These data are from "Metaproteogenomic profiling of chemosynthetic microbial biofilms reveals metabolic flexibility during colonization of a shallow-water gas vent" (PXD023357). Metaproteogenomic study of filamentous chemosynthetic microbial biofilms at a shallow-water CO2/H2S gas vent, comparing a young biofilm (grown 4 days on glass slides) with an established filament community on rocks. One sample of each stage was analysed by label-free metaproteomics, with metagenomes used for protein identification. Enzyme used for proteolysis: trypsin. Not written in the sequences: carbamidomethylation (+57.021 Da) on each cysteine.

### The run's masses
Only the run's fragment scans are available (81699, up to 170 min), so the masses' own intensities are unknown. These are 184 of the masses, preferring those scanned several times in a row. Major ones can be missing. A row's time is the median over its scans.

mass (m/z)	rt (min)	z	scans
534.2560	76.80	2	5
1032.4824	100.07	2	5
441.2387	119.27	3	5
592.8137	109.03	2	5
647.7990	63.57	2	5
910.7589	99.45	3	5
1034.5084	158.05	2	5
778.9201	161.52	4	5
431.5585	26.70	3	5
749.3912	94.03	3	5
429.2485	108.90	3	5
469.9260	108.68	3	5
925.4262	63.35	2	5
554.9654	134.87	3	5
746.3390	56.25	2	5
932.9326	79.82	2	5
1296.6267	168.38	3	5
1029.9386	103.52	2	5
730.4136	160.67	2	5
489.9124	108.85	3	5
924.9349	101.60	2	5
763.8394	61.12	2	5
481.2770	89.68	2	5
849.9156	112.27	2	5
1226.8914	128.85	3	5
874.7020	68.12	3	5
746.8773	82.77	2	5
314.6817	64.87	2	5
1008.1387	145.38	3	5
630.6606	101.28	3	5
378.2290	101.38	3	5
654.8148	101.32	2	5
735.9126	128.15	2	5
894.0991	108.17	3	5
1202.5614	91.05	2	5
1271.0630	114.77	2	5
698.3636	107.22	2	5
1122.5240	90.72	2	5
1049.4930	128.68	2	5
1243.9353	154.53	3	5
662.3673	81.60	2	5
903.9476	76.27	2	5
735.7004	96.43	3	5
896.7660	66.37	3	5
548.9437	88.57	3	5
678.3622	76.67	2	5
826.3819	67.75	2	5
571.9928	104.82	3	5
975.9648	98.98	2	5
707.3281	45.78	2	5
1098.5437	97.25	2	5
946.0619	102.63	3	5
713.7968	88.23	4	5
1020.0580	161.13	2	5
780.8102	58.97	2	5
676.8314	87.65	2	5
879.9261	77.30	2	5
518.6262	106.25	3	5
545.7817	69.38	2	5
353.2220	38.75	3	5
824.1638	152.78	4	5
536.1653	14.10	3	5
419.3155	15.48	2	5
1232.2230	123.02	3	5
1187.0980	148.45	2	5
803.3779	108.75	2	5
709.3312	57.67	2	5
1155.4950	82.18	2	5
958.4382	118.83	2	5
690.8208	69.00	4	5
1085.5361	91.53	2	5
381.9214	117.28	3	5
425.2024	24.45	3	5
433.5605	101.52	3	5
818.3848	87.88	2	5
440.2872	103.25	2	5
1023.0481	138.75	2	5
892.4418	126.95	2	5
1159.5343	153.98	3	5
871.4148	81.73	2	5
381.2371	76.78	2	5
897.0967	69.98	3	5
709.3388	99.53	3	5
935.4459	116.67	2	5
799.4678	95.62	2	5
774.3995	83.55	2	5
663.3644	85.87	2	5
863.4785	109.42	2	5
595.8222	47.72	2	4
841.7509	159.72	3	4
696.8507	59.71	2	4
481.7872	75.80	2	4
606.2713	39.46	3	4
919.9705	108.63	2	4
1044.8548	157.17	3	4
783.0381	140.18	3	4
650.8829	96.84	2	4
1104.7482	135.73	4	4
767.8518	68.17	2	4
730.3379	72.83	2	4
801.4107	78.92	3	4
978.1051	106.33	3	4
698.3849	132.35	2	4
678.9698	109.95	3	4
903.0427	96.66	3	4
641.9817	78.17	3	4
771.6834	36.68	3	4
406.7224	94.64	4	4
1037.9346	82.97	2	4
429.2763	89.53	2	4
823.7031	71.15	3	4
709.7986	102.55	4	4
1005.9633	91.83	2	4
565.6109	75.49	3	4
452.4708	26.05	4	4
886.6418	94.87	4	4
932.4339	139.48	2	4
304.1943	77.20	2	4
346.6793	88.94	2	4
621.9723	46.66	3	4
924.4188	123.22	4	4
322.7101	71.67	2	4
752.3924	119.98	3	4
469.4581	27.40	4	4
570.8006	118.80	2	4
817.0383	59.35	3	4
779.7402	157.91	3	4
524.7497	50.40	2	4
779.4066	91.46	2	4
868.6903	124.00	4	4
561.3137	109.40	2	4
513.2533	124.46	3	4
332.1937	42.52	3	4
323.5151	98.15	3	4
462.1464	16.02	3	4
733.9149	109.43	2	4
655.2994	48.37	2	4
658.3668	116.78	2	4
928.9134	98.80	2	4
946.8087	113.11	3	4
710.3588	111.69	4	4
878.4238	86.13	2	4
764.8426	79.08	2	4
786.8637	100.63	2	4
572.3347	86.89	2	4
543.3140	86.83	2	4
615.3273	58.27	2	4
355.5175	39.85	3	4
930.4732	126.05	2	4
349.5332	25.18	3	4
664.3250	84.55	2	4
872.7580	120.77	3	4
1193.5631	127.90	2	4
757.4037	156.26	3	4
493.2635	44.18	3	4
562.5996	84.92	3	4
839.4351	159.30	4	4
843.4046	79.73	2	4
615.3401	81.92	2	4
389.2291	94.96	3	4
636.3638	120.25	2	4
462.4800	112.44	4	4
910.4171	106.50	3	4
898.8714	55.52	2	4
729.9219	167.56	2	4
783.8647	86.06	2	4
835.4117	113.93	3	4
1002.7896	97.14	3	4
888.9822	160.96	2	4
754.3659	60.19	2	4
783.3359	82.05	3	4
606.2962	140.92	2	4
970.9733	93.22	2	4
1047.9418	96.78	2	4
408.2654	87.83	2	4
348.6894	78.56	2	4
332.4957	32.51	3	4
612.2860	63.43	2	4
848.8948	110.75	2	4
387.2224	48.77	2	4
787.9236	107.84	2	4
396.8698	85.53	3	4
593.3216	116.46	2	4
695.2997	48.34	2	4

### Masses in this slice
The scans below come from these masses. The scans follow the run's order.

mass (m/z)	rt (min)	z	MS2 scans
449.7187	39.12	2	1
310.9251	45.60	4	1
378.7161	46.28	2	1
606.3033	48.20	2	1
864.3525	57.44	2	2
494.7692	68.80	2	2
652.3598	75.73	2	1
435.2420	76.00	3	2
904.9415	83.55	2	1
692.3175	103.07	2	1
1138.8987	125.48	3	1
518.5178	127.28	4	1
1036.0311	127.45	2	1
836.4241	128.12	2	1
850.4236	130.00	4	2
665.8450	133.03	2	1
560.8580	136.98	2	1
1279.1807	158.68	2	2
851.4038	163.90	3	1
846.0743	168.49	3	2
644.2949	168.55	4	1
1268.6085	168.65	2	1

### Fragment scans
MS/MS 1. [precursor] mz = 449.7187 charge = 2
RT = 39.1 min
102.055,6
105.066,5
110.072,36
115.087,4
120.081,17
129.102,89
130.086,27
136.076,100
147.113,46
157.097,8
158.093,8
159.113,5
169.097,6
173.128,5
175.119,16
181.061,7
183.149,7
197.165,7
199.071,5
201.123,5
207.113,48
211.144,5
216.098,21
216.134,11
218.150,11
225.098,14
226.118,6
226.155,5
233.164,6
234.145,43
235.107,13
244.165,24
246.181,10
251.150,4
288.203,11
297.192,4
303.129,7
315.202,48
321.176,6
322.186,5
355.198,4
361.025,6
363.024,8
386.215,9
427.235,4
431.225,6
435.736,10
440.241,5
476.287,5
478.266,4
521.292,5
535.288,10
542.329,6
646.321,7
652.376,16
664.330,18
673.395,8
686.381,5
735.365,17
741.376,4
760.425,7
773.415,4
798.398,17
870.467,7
Top hit: YAEGYPAK (0.99)
Fragment matches: y1 (147.113) | y2 (218.150) | y3 (315.202) | y4 (478.266) | y5 (535.288) | y6 (664.330) | y7 (735.365) | b2 (235.107) | y1-H2O (129.102) | y1-NH3 (130.086) | y2-NH3 (201.123) | y3-H2O (297.192) | y6-H2O (646.321) | a2 (207.113) | immonium E (102.055) | immonium Y (136.076)

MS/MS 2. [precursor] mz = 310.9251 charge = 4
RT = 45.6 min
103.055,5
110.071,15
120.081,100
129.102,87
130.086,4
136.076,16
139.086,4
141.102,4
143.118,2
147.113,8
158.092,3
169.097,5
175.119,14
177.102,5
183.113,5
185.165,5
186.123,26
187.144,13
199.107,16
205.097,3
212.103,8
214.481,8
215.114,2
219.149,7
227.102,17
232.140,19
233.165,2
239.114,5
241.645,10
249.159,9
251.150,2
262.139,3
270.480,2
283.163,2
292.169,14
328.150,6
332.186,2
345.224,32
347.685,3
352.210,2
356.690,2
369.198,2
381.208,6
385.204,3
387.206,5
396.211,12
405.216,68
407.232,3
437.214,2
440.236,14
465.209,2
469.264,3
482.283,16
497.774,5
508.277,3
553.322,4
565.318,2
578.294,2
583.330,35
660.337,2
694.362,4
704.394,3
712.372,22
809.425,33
Top hit: not identified

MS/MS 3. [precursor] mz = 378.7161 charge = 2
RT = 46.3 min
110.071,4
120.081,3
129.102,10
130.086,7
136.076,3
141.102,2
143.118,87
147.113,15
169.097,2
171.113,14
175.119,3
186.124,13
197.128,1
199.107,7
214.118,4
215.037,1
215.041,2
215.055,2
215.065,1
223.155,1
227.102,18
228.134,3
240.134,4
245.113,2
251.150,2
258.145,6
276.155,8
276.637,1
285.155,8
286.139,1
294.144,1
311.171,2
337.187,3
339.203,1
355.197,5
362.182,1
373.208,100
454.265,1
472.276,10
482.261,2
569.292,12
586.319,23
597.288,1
Top hit: GLNVPEK (0.90)
Fragment matches: y1 (147.113) | y2 (276.155) | y3 (373.208) | y4 (472.276) | y5 (586.319) | b2 (171.113) | b3 (285.155) | y1-H2O (129.102) | y1-NH3 (130.086) | y2-H2O (258.145) | y3-H2O (355.197) | y4-H2O (454.265) | y5-NH3 (569.292) | a2 (143.118) | internal NV-CO (186.124) | internal VP (197.128) | internal PE-CO (199.107) | internal NV (214.118) | internal PE (227.102) | internal LN (228.134) | internal NVP (311.171)

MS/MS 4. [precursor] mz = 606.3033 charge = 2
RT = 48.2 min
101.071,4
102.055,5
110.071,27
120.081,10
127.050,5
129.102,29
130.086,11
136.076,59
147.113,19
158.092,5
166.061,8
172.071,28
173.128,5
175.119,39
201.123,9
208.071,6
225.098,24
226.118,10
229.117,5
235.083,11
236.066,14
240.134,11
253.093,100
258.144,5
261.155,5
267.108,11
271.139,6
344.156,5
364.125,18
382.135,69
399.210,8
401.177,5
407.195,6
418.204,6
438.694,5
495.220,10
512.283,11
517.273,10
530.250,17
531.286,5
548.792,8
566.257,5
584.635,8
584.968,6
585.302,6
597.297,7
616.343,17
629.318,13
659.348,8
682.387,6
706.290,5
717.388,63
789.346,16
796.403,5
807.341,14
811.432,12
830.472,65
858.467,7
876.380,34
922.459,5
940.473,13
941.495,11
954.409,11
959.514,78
Top hit: DHEITVVNER (0.99)
Fragment matches: y1 (175.119) | y3 (418.204) | y4 (517.273) | y5 (616.343) | y6 (717.388) | y7 (830.472) | y8 (959.514) | y9++ (548.792) | b2 (253.093) | b3 (382.135) | b4 (495.220) | y1-NH3 (158.092) | y3-NH3 (401.177) | b2-H2O (235.083) | b3-H2O (364.125) | a2 (225.098) | precursor-H2O++ (597.297) | internal TV-CO (173.128) | internal TV (201.123) | internal HE (267.108) | immonium E (102.055) | immonium H (110.071)

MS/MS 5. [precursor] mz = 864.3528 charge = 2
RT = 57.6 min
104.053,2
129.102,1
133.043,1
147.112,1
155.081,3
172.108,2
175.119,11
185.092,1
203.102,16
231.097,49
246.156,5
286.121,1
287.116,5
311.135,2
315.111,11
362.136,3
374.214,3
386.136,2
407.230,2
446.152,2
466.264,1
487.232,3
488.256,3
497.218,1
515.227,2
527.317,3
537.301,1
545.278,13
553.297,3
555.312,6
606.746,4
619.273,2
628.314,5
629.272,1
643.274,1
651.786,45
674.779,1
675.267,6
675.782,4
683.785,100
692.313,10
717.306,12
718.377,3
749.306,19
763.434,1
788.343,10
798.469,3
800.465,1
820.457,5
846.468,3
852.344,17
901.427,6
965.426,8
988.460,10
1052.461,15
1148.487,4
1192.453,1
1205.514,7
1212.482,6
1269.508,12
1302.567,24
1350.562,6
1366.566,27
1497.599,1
Top hit: TEMPGCSLCM[+15.9949]GNQAR (0.99)
Fragment matches: y1 (175.119) | y2 (246.156) | y3 (374.214) | y4 (488.256) | y5 (545.278) | y6 (692.313) | y7 (852.344) | y8 (965.426) | y9 (1052.461) | y10 (1212.482) | y10++ (606.746) | y11 (1269.508) | y12 (1366.566) | y12++ (683.785) | y13 (1497.599) | y13++ (749.306) | b2 (231.097) | b3 (362.136) | y6-CH4SO (628.314) | y7-CH4SO (788.343) | y8-CH4SO (901.427) | y9-CH4SO (988.460) | y10-CH4SO (1148.487) | y11-CH4SO (1205.514) | y12-CH4SO (1302.567) | y12-CH4SO++ (651.786) | y12-H2O++ (674.779) | y12-NH3++ (675.267) | y13-CH4SO++ (717.306) | a2 (203.102) | internal PG (155.081) | internal MPG (286.121) | internal PGC (315.111) | internal MPGC (446.152) | internal PGCSL (515.227) | immonium M (104.053) | immonium C(cam) (133.043)

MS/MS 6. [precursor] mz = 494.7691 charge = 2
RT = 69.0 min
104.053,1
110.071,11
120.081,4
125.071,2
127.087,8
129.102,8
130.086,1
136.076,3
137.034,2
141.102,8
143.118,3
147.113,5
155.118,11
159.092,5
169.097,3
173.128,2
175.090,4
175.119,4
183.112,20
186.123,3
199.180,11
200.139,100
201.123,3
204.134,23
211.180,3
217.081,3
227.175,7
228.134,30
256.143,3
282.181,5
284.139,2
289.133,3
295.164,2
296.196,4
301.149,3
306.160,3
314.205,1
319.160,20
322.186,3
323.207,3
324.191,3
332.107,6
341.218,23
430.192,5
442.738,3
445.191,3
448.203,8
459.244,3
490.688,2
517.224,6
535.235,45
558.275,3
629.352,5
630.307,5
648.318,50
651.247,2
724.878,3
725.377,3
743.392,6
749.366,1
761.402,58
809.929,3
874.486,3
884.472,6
Top hit: NLLLSEDGK (0.99)
Fragment matches: y1 (147.113) | y2 (204.134) | y3 (319.160) | y4 (448.203) | y5 (535.235) | y6 (648.318) | y7 (761.402) | y8 (874.486) | b2 (228.134) | b3 (341.218) | y1-H2O (129.102) | y1-NH3 (130.086) | y2-H2O (186.123) | y3-H2O (301.149) | y4-H2O (430.192) | y5-H2O (517.224) | y6-H2O (630.307) | y7-H2O (743.392) | b3-H2O (323.207) | b3-NH3 (324.191) | a2 (200.139) | internal LS-CO (173.128) | internal LS-H2O (183.112) | internal LL-CO (199.180) | internal LS (201.123) | internal SE (217.081) | internal LL (227.175) | internal LLS-H2O (296.196) | internal LLS (314.205) | internal SED (332.107) | internal LSED (445.191)

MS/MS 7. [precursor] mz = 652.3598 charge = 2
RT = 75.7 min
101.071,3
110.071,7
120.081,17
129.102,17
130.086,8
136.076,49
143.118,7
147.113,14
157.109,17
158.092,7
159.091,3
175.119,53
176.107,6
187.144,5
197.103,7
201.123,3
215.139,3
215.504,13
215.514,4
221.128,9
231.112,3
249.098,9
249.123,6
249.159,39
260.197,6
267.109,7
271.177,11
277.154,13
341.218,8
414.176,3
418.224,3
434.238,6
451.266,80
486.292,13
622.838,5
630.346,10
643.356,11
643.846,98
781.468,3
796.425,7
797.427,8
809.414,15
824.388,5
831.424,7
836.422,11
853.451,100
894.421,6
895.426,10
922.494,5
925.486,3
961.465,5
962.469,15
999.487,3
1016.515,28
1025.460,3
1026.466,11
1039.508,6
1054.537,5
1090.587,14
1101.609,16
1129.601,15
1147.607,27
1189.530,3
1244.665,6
Top hit: RGPAIAATDYIR (0.99)
Fragment matches: y1 (175.119) | y3 (451.266) | y7 (809.414) | y8 (922.494) | y10 (1090.587) | y11 (1147.607) | b9 (853.451) | b10 (1016.515) | b11 (1129.601) | y1-H2O (157.109) | y1-NH3 (158.092) | y2-NH3 (271.177) | y3-NH3 (434.238) | b2-NH3 (197.103) | b9-NH3 (836.422) | b9-H2O++ (418.224) | b10-NH3 (999.487) | a11 (1101.609) | precursor-H2O++ (643.356) | precursor-NH3++ (643.846) | internal YI-CO (249.159) | internal YI (277.154) | immonium Y (136.076)

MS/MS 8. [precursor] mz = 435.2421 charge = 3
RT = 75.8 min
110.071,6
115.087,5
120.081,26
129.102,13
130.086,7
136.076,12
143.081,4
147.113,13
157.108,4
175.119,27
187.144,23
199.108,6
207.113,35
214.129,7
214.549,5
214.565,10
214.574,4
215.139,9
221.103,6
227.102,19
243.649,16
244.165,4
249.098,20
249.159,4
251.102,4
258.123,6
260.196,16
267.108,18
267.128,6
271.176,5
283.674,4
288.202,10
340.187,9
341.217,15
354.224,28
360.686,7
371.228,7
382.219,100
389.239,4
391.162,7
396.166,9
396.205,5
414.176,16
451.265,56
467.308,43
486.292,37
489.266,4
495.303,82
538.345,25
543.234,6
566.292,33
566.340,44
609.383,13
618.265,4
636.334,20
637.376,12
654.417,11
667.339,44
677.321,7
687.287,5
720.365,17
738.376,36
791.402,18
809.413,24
The same neutral mass as scan 7, in a different charge state and at about the same time. The peaks in common include scan 7's y1, y3 and y7.
Top hit: RGPAIAATDYIR (0.99)
Fragment matches: y1 (175.119) | y2 (288.202) | y3 (451.265) | y4 (566.292) | y5 (667.339) | y6 (738.376) | y7 (809.413) | b2 (214.129) | b4 (382.219) | b5 (495.303) | b6 (566.340) | b6++ (283.674) | b7 (637.376) | y1-H2O (157.108) | y2-NH3 (271.176) | y6-H2O (720.365) | y6-H2O++ (360.686) | y7-H2O (791.402) | y7-H2O++ (396.205) | a4 (354.224) | a5 (467.308) | a6 (538.345) | a7 (609.383) | internal AA-CO (115.087) | internal AA (143.081) | immonium Y (136.076)

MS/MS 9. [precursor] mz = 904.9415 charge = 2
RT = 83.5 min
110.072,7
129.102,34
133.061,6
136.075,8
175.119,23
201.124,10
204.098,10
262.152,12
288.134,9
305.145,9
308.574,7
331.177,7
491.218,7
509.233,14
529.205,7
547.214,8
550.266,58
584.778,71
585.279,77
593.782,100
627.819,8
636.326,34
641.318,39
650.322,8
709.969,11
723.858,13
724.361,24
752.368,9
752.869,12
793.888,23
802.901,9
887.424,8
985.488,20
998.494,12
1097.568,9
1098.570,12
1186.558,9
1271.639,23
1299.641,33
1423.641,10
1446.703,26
Top hit: RVYHNESVNSIFGTAN as its M+1 isotope (0.99)
Fragment matches: y1 (133.061) | y2 (204.098) | y3 (305.145) | y5 (509.233) | b8 (985.488) | b9++ (550.266) | b10 (1186.558) | b10++ (593.782) | b11 (1299.641) | b11++ (650.322) | b12 (1446.703) | b12++ (723.858) | b13++ (752.368) | b14++ (802.901) | y5-H2O (491.218) | b10-H2O++ (584.778) | b11-H2O++ (641.318) | b14-H2O++ (793.888) | a11 (1271.639) | internal SI (201.124) | immonium H (110.072) | immonium Y (136.075) | b10-H2O++ 13C (585.279) | b12++ 13C (724.361) | b13++ 13C (752.869)

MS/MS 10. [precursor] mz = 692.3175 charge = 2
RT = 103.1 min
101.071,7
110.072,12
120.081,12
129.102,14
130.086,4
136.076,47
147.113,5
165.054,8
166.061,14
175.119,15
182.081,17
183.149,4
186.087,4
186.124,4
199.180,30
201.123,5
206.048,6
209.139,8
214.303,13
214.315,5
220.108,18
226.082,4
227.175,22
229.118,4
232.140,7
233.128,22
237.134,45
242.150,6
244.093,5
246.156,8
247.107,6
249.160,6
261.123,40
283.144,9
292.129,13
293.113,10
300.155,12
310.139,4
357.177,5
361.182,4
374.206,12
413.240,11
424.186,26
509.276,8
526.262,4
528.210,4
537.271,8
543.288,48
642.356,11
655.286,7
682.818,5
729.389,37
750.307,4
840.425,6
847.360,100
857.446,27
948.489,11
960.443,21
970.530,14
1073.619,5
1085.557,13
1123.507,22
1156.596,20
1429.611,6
Top hit: YPYLPMEEEGR (0.99)
Fragment matches: y1 (175.119) | y2 (232.140) | y3 (361.182) | y5++ (310.139) | y6 (750.307) | y7 (847.360) | y8 (960.443) | y9 (1123.507) | b2 (261.123) | b3 (424.186) | b4 (537.271) | a2 (233.128) | a4 (509.276) | internal PYL (374.206) | immonium Y (136.076)

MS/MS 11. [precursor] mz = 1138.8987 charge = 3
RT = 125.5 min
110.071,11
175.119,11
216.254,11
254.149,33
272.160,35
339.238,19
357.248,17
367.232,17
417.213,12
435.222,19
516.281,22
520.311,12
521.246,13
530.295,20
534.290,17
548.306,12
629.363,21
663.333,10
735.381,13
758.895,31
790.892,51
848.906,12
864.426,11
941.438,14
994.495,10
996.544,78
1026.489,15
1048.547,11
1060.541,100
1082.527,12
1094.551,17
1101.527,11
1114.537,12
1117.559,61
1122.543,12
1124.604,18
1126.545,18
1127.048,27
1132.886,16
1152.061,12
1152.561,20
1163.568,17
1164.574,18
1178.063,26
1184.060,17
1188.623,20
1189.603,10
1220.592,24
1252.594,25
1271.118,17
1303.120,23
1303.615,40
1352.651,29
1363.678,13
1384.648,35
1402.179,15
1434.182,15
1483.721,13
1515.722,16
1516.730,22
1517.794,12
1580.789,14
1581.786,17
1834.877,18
Top hit: IGTIYVYTHDSIGLGEDGPTHQPVEQLATM[+15.9949]R (0.90)
Fragment matches: y1 (175.119) | y6 (735.381) | y7 (864.426) | y9 (1060.541) | y11++ (663.333) | y14 (1580.789) | y14++ (790.892) | y17++ (941.438) | y19++ (1026.489) | y21++ (1126.545) | y22++ (1184.060) | y23++ (1252.594) | y24++ (1303.120) | y25++ (1384.648) | y26++ (1434.182) | y27++ (1515.722) | b3 (272.160) | b5 (548.306) | b9 (1048.547) | b10 (1163.568) | b12 (1363.678) | b17 (1834.877) | b22++ (1178.063) | y9-CH4SO (996.544) | y10-CH4SO (1124.604) | y14-CH4SO++ (758.895) | y19-CH4SO++ (994.495) | y21-CH4SO++ (1094.551) | y21-H2O++ (1117.559) | y22-CH4SO++ (1152.061) | y23-CH4SO++ (1220.592) | y24-CH4SO++ (1271.118) | y25-CH4SO++ (1352.651) | y26-CH4SO++ (1402.179) | y27-CH4SO++ (1483.721) | b3-H2O (254.149) | b4-H2O (367.232) | b5-H2O (530.295) | b6-H2O (629.363) | a5 (520.311) | precursor-H2O+++ (1132.886) | internal GTIY (435.222) | immonium H (110.071) | y21++ 13C (1127.048) | y22-CH4SO++ 13C (1152.561) | b10 13C (1164.574) | y24++ 13C (1303.615) | y14 13C (1581.786)

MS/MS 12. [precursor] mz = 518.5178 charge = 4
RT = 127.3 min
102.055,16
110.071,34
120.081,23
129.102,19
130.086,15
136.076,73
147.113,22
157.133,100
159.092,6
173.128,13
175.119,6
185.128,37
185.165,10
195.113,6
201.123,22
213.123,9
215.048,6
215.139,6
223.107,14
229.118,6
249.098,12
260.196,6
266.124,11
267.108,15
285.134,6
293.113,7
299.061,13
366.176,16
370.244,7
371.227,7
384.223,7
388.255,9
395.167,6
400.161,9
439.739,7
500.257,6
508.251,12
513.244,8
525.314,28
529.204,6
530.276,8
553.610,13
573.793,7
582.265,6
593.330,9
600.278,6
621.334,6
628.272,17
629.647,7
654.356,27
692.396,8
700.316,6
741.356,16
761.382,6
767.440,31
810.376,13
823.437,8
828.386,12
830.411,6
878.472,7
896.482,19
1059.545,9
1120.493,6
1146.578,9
Top hit: ALVEHFDISYELEHQIK (0.99)
Fragment matches: y1 (147.113) | y2 (260.196) | y3 (388.255) | y4 (525.314) | y5 (654.356) | y6 (767.440) | y6++ (384.223) | y7 (896.482) | y8 (1059.545) | y8++ (530.276) | y9 (1146.578) | y9++ (573.793) | y12++ (761.382) | y13+++ (553.610) | y15+++ (629.647) | b2 (185.128) | y1-H2O (129.102) | y1-NH3 (130.086) | y3-H2O (370.244) | y3-NH3 (371.227) | y7-H2O (878.472) | y7-H2O++ (439.739) | y10-H2O++ (621.334) | a2 (157.133) | internal IS-CO (173.128) | internal IS (201.123) | internal VE (229.118) | internal EH-H2O (249.098) | internal HQ (266.124) | internal EH (267.108) | internal HF (285.134) | internal YE (293.113) | internal VEH (366.176) | internal EHQ (395.167) | internal HFD (400.161) | internal LEHQ (508.251) | internal VEHF (513.244) | internal EHFD (529.204) | immonium E (102.055) | immonium H (110.071) | immonium F (120.081) | immonium Y (136.076)

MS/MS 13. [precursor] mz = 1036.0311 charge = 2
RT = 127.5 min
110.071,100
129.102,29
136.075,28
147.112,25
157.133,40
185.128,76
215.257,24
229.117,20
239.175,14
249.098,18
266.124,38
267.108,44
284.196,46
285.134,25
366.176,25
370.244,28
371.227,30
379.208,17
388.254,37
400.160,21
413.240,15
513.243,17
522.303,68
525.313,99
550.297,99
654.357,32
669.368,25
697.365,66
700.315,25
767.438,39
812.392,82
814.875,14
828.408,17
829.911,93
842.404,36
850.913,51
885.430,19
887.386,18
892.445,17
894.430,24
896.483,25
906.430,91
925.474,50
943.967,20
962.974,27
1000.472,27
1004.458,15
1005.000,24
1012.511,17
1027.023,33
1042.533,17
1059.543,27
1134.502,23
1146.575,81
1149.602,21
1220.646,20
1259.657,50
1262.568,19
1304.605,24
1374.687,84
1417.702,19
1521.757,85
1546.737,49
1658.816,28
Same neutral mass as scan 12, in a different charge state and at about the same time. Recurring here: that scan's y1, y3, y4, y5, y6, y7, y8 and y9.
Top hit: ALVEHFDISYELEHQIK (0.99)
Fragment matches: y1 (147.112) | y3 (388.254) | y4 (525.313) | y5 (654.357) | y6 (767.438) | y7 (896.483) | y8 (1059.543) | y9 (1146.575) | y10 (1259.657) | y11 (1374.687) | y12 (1521.757) | y13 (1658.816) | y13++ (829.911) | y14++ (894.430) | y15++ (943.967) | b2 (185.128) | b3 (284.196) | b4 (413.240) | b5 (550.297) | b6 (697.365) | b7 (812.392) | b8 (925.474) | b9 (1012.511) | b11 (1304.605) | b12 (1417.702) | b13 (1546.737) | b14++ (842.404) | b15++ (906.430) | b16++ (962.974) | y1-H2O (129.102) | y3-H2O (370.244) | y3-NH3 (371.227) | y14-H2O++ (885.430) | a2 (157.133) | a5 (522.303) | a6 (669.368) | precursor-H2O++ (1027.023) | internal VE (229.117) | internal EH-H2O (249.098) | internal HQ (266.124) | internal EH (267.108) | internal HF (285.134) | internal VEH (366.176) | internal HQI (379.208) | internal HFD (400.160) | internal VEHF (513.243) | immonium H (110.071) | immonium Y (136.075)

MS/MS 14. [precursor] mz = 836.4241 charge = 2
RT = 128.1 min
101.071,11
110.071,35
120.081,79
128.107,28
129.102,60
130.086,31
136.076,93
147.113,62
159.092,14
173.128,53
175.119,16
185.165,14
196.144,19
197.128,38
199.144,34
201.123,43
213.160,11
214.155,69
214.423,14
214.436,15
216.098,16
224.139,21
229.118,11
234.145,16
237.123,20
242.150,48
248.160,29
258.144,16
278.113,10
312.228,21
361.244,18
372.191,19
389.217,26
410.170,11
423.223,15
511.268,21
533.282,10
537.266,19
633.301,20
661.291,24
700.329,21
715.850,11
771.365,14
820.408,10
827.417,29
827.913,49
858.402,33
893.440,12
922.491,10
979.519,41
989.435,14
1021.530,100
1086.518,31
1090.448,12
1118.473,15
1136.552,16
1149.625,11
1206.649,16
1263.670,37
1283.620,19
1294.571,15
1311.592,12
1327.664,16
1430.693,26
Top hit: QLFFDPERYDLTK (0.99)
Fragment matches: y1 (147.113) | y2 (248.160) | y3 (361.244) | y8 (1021.530) | y8++ (511.268) | y9 (1136.552) | y10 (1283.620) | y11 (1430.693) | y11++ (715.850) | b2 (242.150) | b3 (389.217) | b10 (1311.592) | y1-H2O (129.102) | y1-NH3 (130.086) | b2-H2O (224.139) | b3-NH3 (372.191) | b5-H2O (633.301) | b10-NH3 (1294.571) | a1 (101.071) | a2 (214.155) | precursor-H2O++ (827.417) | precursor-NH3++ (827.913) | internal DL-CO (201.123) | internal DL (229.118) | internal FFD (410.170) | internal PERYD (661.291) | immonium F (120.081) | immonium Y (136.076)

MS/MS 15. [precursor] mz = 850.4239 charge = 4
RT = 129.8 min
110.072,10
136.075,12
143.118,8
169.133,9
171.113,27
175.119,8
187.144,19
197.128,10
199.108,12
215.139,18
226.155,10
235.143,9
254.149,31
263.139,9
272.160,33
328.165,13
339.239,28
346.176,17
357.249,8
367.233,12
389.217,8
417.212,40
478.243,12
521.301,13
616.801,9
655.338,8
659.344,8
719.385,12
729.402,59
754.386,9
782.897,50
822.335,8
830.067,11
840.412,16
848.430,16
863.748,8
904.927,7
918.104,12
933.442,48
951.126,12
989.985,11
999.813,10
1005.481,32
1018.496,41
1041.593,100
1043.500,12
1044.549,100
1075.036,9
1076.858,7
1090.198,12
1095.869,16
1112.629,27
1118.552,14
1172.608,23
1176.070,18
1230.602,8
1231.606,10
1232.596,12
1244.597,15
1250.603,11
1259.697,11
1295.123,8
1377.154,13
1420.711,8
Against scan 11, the neutral mass is about 16.01 Da lighter. The peaks in common include that scan's b3 and y1. Shifted by that mass, divided by the ion's charge: that scan's y6 to 719.385, y7 to 848.430, y9 to 1044.549, y11++ to 655.338, y14++ to 782.897.
Top hit: IGTIYVYTHDSIGLGEDGPTHQPVEQLATMR (0.99)
Fragment matches: y1 (175.119) | y4 (478.243) | y6 (719.385) | y7 (848.430) | y9 (1044.549) | y10 (1172.608) | y11++ (655.338) | y13++ (754.386) | y14++ (782.897) | y15++ (840.412) | y16++ (904.927) | y17++ (933.442) | y18++ (989.985) | y19++ (1018.496) | y20++ (1075.036) | y21++ (1118.552) | y22++ (1176.070) | y23++ (1244.597) | y23+++ (830.067) | y24++ (1295.123) | y24+++ (863.748) | y25+++ (918.104) | y26+++ (951.126) | y27+++ (1005.481) | y29+++ (1076.858) | y30+++ (1095.869) | b2 (171.113) | b3 (272.160) | b11 (1250.603) | b13 (1420.711) | b3-H2O (254.149) | b4-H2O (367.233) | b11-H2O (1232.596) | b11-H2O++ (616.801) | a2 (143.118) | internal PV-CO (169.133) | internal TI-CO (187.144) | internal PV (197.128) | internal PT (199.108) | internal TI (215.139) | internal YV-CO (235.143) | internal YV (263.139) | immonium H (110.072) | immonium Y (136.075)

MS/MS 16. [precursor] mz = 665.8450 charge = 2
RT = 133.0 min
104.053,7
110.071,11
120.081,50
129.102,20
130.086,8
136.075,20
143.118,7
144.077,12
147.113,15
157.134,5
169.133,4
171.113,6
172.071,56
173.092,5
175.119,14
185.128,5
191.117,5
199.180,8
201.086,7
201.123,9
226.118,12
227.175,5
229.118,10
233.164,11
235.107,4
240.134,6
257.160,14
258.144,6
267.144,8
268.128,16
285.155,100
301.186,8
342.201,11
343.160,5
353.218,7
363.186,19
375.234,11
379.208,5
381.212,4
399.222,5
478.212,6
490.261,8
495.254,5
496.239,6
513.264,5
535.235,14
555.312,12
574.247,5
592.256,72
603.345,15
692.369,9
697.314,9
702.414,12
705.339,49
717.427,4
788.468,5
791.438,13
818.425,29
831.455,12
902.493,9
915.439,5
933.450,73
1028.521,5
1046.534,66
Top hit: unknown

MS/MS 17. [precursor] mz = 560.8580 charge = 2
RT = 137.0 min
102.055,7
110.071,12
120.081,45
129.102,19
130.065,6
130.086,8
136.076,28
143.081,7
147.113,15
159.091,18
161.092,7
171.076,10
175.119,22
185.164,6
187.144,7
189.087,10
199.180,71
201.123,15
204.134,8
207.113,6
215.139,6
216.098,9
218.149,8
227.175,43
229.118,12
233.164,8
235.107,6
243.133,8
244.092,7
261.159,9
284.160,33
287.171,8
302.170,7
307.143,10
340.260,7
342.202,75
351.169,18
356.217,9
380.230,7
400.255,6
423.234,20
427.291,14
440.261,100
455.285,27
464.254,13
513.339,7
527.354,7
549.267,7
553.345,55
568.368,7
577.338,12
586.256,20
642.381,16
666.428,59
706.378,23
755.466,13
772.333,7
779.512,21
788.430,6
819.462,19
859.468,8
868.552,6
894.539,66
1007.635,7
Top hit: ILDILLPPAR (0.99)
Fragment matches: y1 (175.119) | y4 (440.261) | y5 (553.345) | y6 (666.428) | y7 (779.512) | y8 (894.539) | b2 (227.175) | b3 (342.202) | b4 (455.285) | b5 (568.368) | y4-NH3 (423.234) | a2 (199.180) | a4 (427.291) | internal LD-CO (201.123) | internal LD (229.118) | internal ILL (340.260)

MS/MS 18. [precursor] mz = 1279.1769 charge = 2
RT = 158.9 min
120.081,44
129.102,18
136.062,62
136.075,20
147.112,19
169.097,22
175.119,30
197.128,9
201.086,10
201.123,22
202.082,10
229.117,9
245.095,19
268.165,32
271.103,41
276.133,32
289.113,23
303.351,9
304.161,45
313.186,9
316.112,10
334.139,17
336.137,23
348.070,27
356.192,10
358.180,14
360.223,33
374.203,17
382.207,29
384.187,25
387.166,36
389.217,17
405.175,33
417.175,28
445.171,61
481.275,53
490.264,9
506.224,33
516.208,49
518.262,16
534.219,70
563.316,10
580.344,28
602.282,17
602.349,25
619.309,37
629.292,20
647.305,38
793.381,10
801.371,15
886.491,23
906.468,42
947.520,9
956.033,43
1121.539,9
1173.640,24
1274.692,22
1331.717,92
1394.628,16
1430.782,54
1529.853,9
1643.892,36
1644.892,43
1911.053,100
Top hit: EEGFAIPAVNVVGTSSINAVLEAAAK (0.99)
Fragment matches: y1 (147.112) | y4 (360.223) | y6 (602.349) | y9 (886.491) | y12 (1173.640) | y13 (1274.692) | y14 (1331.717) | y15 (1430.782) | y16 (1529.853) | y17 (1643.892) | y20 (1911.053) | y20++ (956.033) | b3 (316.112) | b5 (534.219) | b6 (647.305) | y1-H2O (129.102) | y2-NH3 (201.123) | y20-NH3++ (947.520) | b4-H2O (445.171) | b5-H2O (516.208) | b6-H2O (629.292) | a5 (506.224) | a6 (619.309) | internal PA (169.097) | internal EA (201.086) | internal PAV (268.165) | internal GFA (276.133) | internal VNV (313.186) | internal EGF (334.139) | internal PAVN (382.207) | internal GFAI (389.217) | internal EGFA (405.175) | internal PAVNV (481.275) | internal PAVNVV (580.344) | immonium F (120.081) | y17 13C (1644.892)

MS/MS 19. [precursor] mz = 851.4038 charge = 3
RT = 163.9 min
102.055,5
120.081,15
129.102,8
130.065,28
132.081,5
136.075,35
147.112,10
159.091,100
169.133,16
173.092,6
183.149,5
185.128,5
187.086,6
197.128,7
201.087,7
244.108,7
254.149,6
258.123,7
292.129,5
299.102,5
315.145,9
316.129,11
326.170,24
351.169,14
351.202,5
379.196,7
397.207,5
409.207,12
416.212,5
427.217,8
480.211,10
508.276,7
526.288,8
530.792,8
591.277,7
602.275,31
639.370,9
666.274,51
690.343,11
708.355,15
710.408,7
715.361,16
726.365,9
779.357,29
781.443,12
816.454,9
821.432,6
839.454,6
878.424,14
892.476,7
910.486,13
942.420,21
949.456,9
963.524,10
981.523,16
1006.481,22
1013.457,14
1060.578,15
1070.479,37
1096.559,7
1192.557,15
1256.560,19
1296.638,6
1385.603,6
Top hit: EAPVETVLAAWEWGAYLGEEGM[+15.9949]K (0.99)
Fragment matches: y1 (147.112) | y3 (351.169) | y4 (480.211) | y6 (666.274) | y7 (779.357) | y8 (942.420) | y9 (1013.457) | y10 (1070.479) | y11 (1256.560) | y12 (1385.603) | b2 (201.087) | b4 (397.207) | b7 (726.365) | b8 (839.454) | b9 (910.486) | b10 (981.523) | b12 (1296.638) | y1-H2O (129.102) | y4-CH4SO (416.212) | y6-CH4SO (602.275) | y7-CH4SO (715.361) | y8-CH4SO (878.424) | y9-CH4SO (949.456) | y10-CH4SO (1006.481) | y11-CH4SO (1192.557) | b4-H2O (379.196) | b7-H2O (708.355) | b8-H2O (821.432) | b9-H2O (892.476) | a1 (102.055) | a2 (173.092) | internal PV-CO (169.133) | internal LA (185.128) | internal PV (197.128) | internal WG (244.108) | internal AW (258.123) | internal GAY (292.129) | internal WGA (315.145) | internal WE (316.129) | internal PVE (326.170) | internal PVET (427.217) | internal PVETV (526.288) | internal PVETVL (639.370) | immonium Y (136.075) | immonium W (159.091)

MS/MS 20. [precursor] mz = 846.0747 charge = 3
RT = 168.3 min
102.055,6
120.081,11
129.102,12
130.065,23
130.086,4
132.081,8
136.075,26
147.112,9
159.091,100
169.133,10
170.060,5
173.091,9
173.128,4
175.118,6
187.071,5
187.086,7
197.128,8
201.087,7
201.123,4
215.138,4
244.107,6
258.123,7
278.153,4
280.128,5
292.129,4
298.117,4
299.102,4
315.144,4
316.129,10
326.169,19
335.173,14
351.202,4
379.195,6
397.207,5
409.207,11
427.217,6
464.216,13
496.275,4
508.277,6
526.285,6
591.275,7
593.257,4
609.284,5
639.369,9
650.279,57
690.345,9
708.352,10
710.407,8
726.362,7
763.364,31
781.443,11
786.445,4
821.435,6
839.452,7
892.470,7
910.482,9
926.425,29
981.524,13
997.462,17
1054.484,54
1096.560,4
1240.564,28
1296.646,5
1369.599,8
Compared with scan 19, the neutral mass is about 15.99 Da lighter. Shared peaks include scan 19's b2, b4, b7, b8, b9, b10, b12 and y1. Shifted by that mass: that scan's y3 to 335.173, y4 to 464.216, y6 to 650.279, y7 to 763.364, y8 to 926.425.
Top hit: EAPVETVLAAWEWGAYLGEEGMK (0.99)
Fragment matches: y1 (147.112) | y2 (278.153) | y3 (335.173) | y4 (464.216) | y5 (593.257) | y6 (650.279) | y7 (763.364) | y8 (926.425) | y9 (997.462) | y10 (1054.484) | y11 (1240.564) | y12 (1369.599) | b2 (201.087) | b4 (397.207) | b7 (726.362) | b8 (839.452) | b9 (910.482) | b10 (981.524) | b12 (1296.646) | y1-H2O (129.102) | y1-NH3 (130.086) | b3-H2O (280.128) | b4-H2O (379.195) | b6-H2O (609.284) | b7-H2O (708.352) | b8-H2O (821.435) | b9-H2O (892.470) | a1 (102.055) | a2 (173.091) | internal PV-CO (169.133) | internal TV-CO (173.128) | internal GE (187.071) | internal PV (197.128) | internal TV (201.123) | internal WG (244.107) | internal AW (258.123) | internal GAY (292.129) | internal WE-H2O (298.117) | internal WGA (315.144) | internal WE (316.129) | internal PVE (326.169) | internal PVET (427.217) | internal PVETV (526.285) | internal PVETVL (639.369) | immonium Y (136.075) | immonium W (159.091)

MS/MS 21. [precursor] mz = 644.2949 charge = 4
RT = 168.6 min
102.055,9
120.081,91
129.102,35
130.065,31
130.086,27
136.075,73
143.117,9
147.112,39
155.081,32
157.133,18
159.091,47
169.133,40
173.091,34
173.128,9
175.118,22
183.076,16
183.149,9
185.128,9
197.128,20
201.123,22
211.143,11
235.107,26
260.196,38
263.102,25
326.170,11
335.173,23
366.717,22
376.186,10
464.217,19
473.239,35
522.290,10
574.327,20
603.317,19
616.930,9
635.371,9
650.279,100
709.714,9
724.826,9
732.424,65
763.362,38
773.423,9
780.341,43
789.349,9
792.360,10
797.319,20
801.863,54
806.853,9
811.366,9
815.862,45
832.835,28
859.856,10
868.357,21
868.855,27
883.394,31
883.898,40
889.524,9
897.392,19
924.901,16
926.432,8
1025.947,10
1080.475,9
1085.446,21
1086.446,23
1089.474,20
Compared with scan 20, this peptide measures about 37.95 Da heavier. Shared peaks include scan 20's y1, y3, y4, y6, y7 and y8.
Top hit: EAPVETVLAAWEWGAYLGEEGMK + a calcium ion in place of two protons (+37.947 Da) (site open) (0.90)
Fragment matches: y1 (147.112) | y3 (335.173) | y4 (464.217) | y6 (650.279) | y7 (763.362) | y8 (926.432) | y13++ (797.319) | y14++ (832.835) | y15++ (868.357) | y16++ (924.901) | y19++ (1089.474) | y1-H2O (129.102) | y1-NH3 (130.086) | y19-H2O++ (1080.475) | b2-H2O (183.076) | a1 (102.055) | a2 (173.091) | internal PVE (326.170) | immonium Y (136.075) | immonium W (159.091) | y15++ 13C (868.855)

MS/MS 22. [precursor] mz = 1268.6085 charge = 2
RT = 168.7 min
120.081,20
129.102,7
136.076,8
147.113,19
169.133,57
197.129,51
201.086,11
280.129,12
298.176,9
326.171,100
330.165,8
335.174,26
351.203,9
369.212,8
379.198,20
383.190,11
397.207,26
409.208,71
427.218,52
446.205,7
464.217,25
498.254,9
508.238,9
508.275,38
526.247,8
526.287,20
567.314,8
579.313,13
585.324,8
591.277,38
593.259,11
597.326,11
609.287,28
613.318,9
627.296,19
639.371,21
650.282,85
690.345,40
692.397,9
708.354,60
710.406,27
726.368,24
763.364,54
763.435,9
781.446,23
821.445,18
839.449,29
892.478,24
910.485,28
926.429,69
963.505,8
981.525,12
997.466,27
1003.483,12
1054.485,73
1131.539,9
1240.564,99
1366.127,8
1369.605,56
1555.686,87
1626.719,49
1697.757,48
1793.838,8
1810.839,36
Same neutral mass as scan 20, at another charge and at about the same time. The peaks in common include scan 20's y5, y6, y7, y8, y9, y10, y11 and y12.
Top hit: EAPVETVLAAWEWGAYLGEEGMK (0.99)
Fragment matches: y1 (147.113) | y3 (335.174) | y4 (464.217) | y5 (593.259) | y6 (650.282) | y7 (763.364) | y8 (926.429) | y9 (997.466) | y10 (1054.485) | y11 (1240.564) | y12 (1369.605) | y13 (1555.686) | y14 (1626.719) | y15 (1697.757) | y16 (1810.839) | b2 (201.086) | b4 (397.207) | b5 (526.247) | b6 (627.296) | b7 (726.368) | b8 (839.449) | b9 (910.485) | b10 (981.525) | y1-H2O (129.102) | y4-H2O (446.205) | b3-H2O (280.129) | b4-H2O (379.198) | b5-H2O (508.238) | b6-H2O (609.287) | b7-H2O (708.354) | b8-H2O (821.445) | b9-H2O (892.478) | b10-H2O (963.505) | a4 (369.212) | a5 (498.254) | internal PV-CO (169.133) | internal PV (197.129) | internal PVE (326.171) | internal VET (330.165) | internal PVET (427.218) | internal PVETV (526.287) | internal PVETVL (639.371) | immonium Y (136.076)

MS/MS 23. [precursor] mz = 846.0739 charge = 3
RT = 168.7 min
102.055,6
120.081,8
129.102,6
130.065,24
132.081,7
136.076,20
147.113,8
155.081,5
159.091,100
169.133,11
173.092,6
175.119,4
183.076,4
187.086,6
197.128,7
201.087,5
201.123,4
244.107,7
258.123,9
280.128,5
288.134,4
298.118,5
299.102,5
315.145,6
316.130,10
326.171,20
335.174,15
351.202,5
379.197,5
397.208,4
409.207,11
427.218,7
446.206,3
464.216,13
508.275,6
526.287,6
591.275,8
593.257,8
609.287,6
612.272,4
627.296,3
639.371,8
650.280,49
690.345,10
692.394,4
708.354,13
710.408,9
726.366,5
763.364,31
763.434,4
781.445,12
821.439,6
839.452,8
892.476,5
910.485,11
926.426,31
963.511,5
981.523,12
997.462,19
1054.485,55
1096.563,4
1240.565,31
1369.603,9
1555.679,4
Same precursor as scan 20 and at about the same time. The peaks in common include scan 20's y5, y6, y7, y8, y9, y10, y11 and y12.
Top hit: EAPVETVLAAWEWGAYLGEEGMK (0.99)
Fragment matches: y1 (147.113) | y3 (335.174) | y4 (464.216) | y5 (593.257) | y6 (650.280) | y7 (763.364) | y8 (926.426) | y9 (997.462) | y10 (1054.485) | y11 (1240.565) | y12 (1369.603) | y13 (1555.679) | b2 (201.087) | b4 (397.208) | b6 (627.296) | b7 (726.366) | b8 (839.452) | b9 (910.485) | b10 (981.523) | y1-H2O (129.102) | y4-H2O (446.206) | y11-NH3++ (612.272) | b2-H2O (183.076) | b3-H2O (280.128) | b4-H2O (379.197) | b6-H2O (609.287) | b7-H2O (708.354) | b8-H2O (821.439) | b9-H2O (892.476) | b10-H2O (963.511) | a1 (102.055) | a2 (173.092) | internal PV-CO (169.133) | internal PV (197.128) | internal TV (201.123) | internal WG (244.107) | internal AW (258.123) | internal WE-CO (288.134) | internal WE-H2O (298.118) | internal WGA (315.145) | internal WE (316.130) | internal PVE (326.171) | internal PVET (427.218) | internal PVETV (526.287) | internal PVETVL (639.371) | immonium Y (136.076) | immonium W (159.091)

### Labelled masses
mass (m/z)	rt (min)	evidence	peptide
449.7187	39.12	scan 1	YAEGYPAK
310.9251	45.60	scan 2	unknown
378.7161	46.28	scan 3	GLNVPEK
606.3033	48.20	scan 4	DHEITVVNER
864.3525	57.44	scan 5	TEMPGCSLCM[+15.9949]GNQAR
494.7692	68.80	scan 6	NLLLSEDGK
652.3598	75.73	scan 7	RGPAIAATDYIR
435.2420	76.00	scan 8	RGPAIAATDYIR
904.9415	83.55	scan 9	RVYHNESVNSIFGTAN as its M+1 isotope
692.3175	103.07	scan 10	YPYLPMEEEGR
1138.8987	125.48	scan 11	IGTIYVYTHDSIGLGEDGPTHQPVEQLATM[+15.9949]R
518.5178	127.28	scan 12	ALVEHFDISYELEHQIK
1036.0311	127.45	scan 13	ALVEHFDISYELEHQIK
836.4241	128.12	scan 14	QLFFDPERYDLTK
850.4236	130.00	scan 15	IGTIYVYTHDSIGLGEDGPTHQPVEQLATMR
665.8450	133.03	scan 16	unknown
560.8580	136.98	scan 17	ILDILLPPAR
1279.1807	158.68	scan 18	EEGFAIPAVNVVGTSSINAVLEAAAK
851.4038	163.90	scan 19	EAPVETVLAAWEWGAYLGEEGM[+15.9949]K
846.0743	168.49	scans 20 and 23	EAPVETVLAAWEWGAYLGEEGMK
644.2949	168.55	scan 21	EAPVETVLAAWEWGAYLGEEGMK + a calcium ion in place of two protons (+37.947 Da) (site open)
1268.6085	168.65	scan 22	EAPVETVLAAWEWGAYLGEEGMK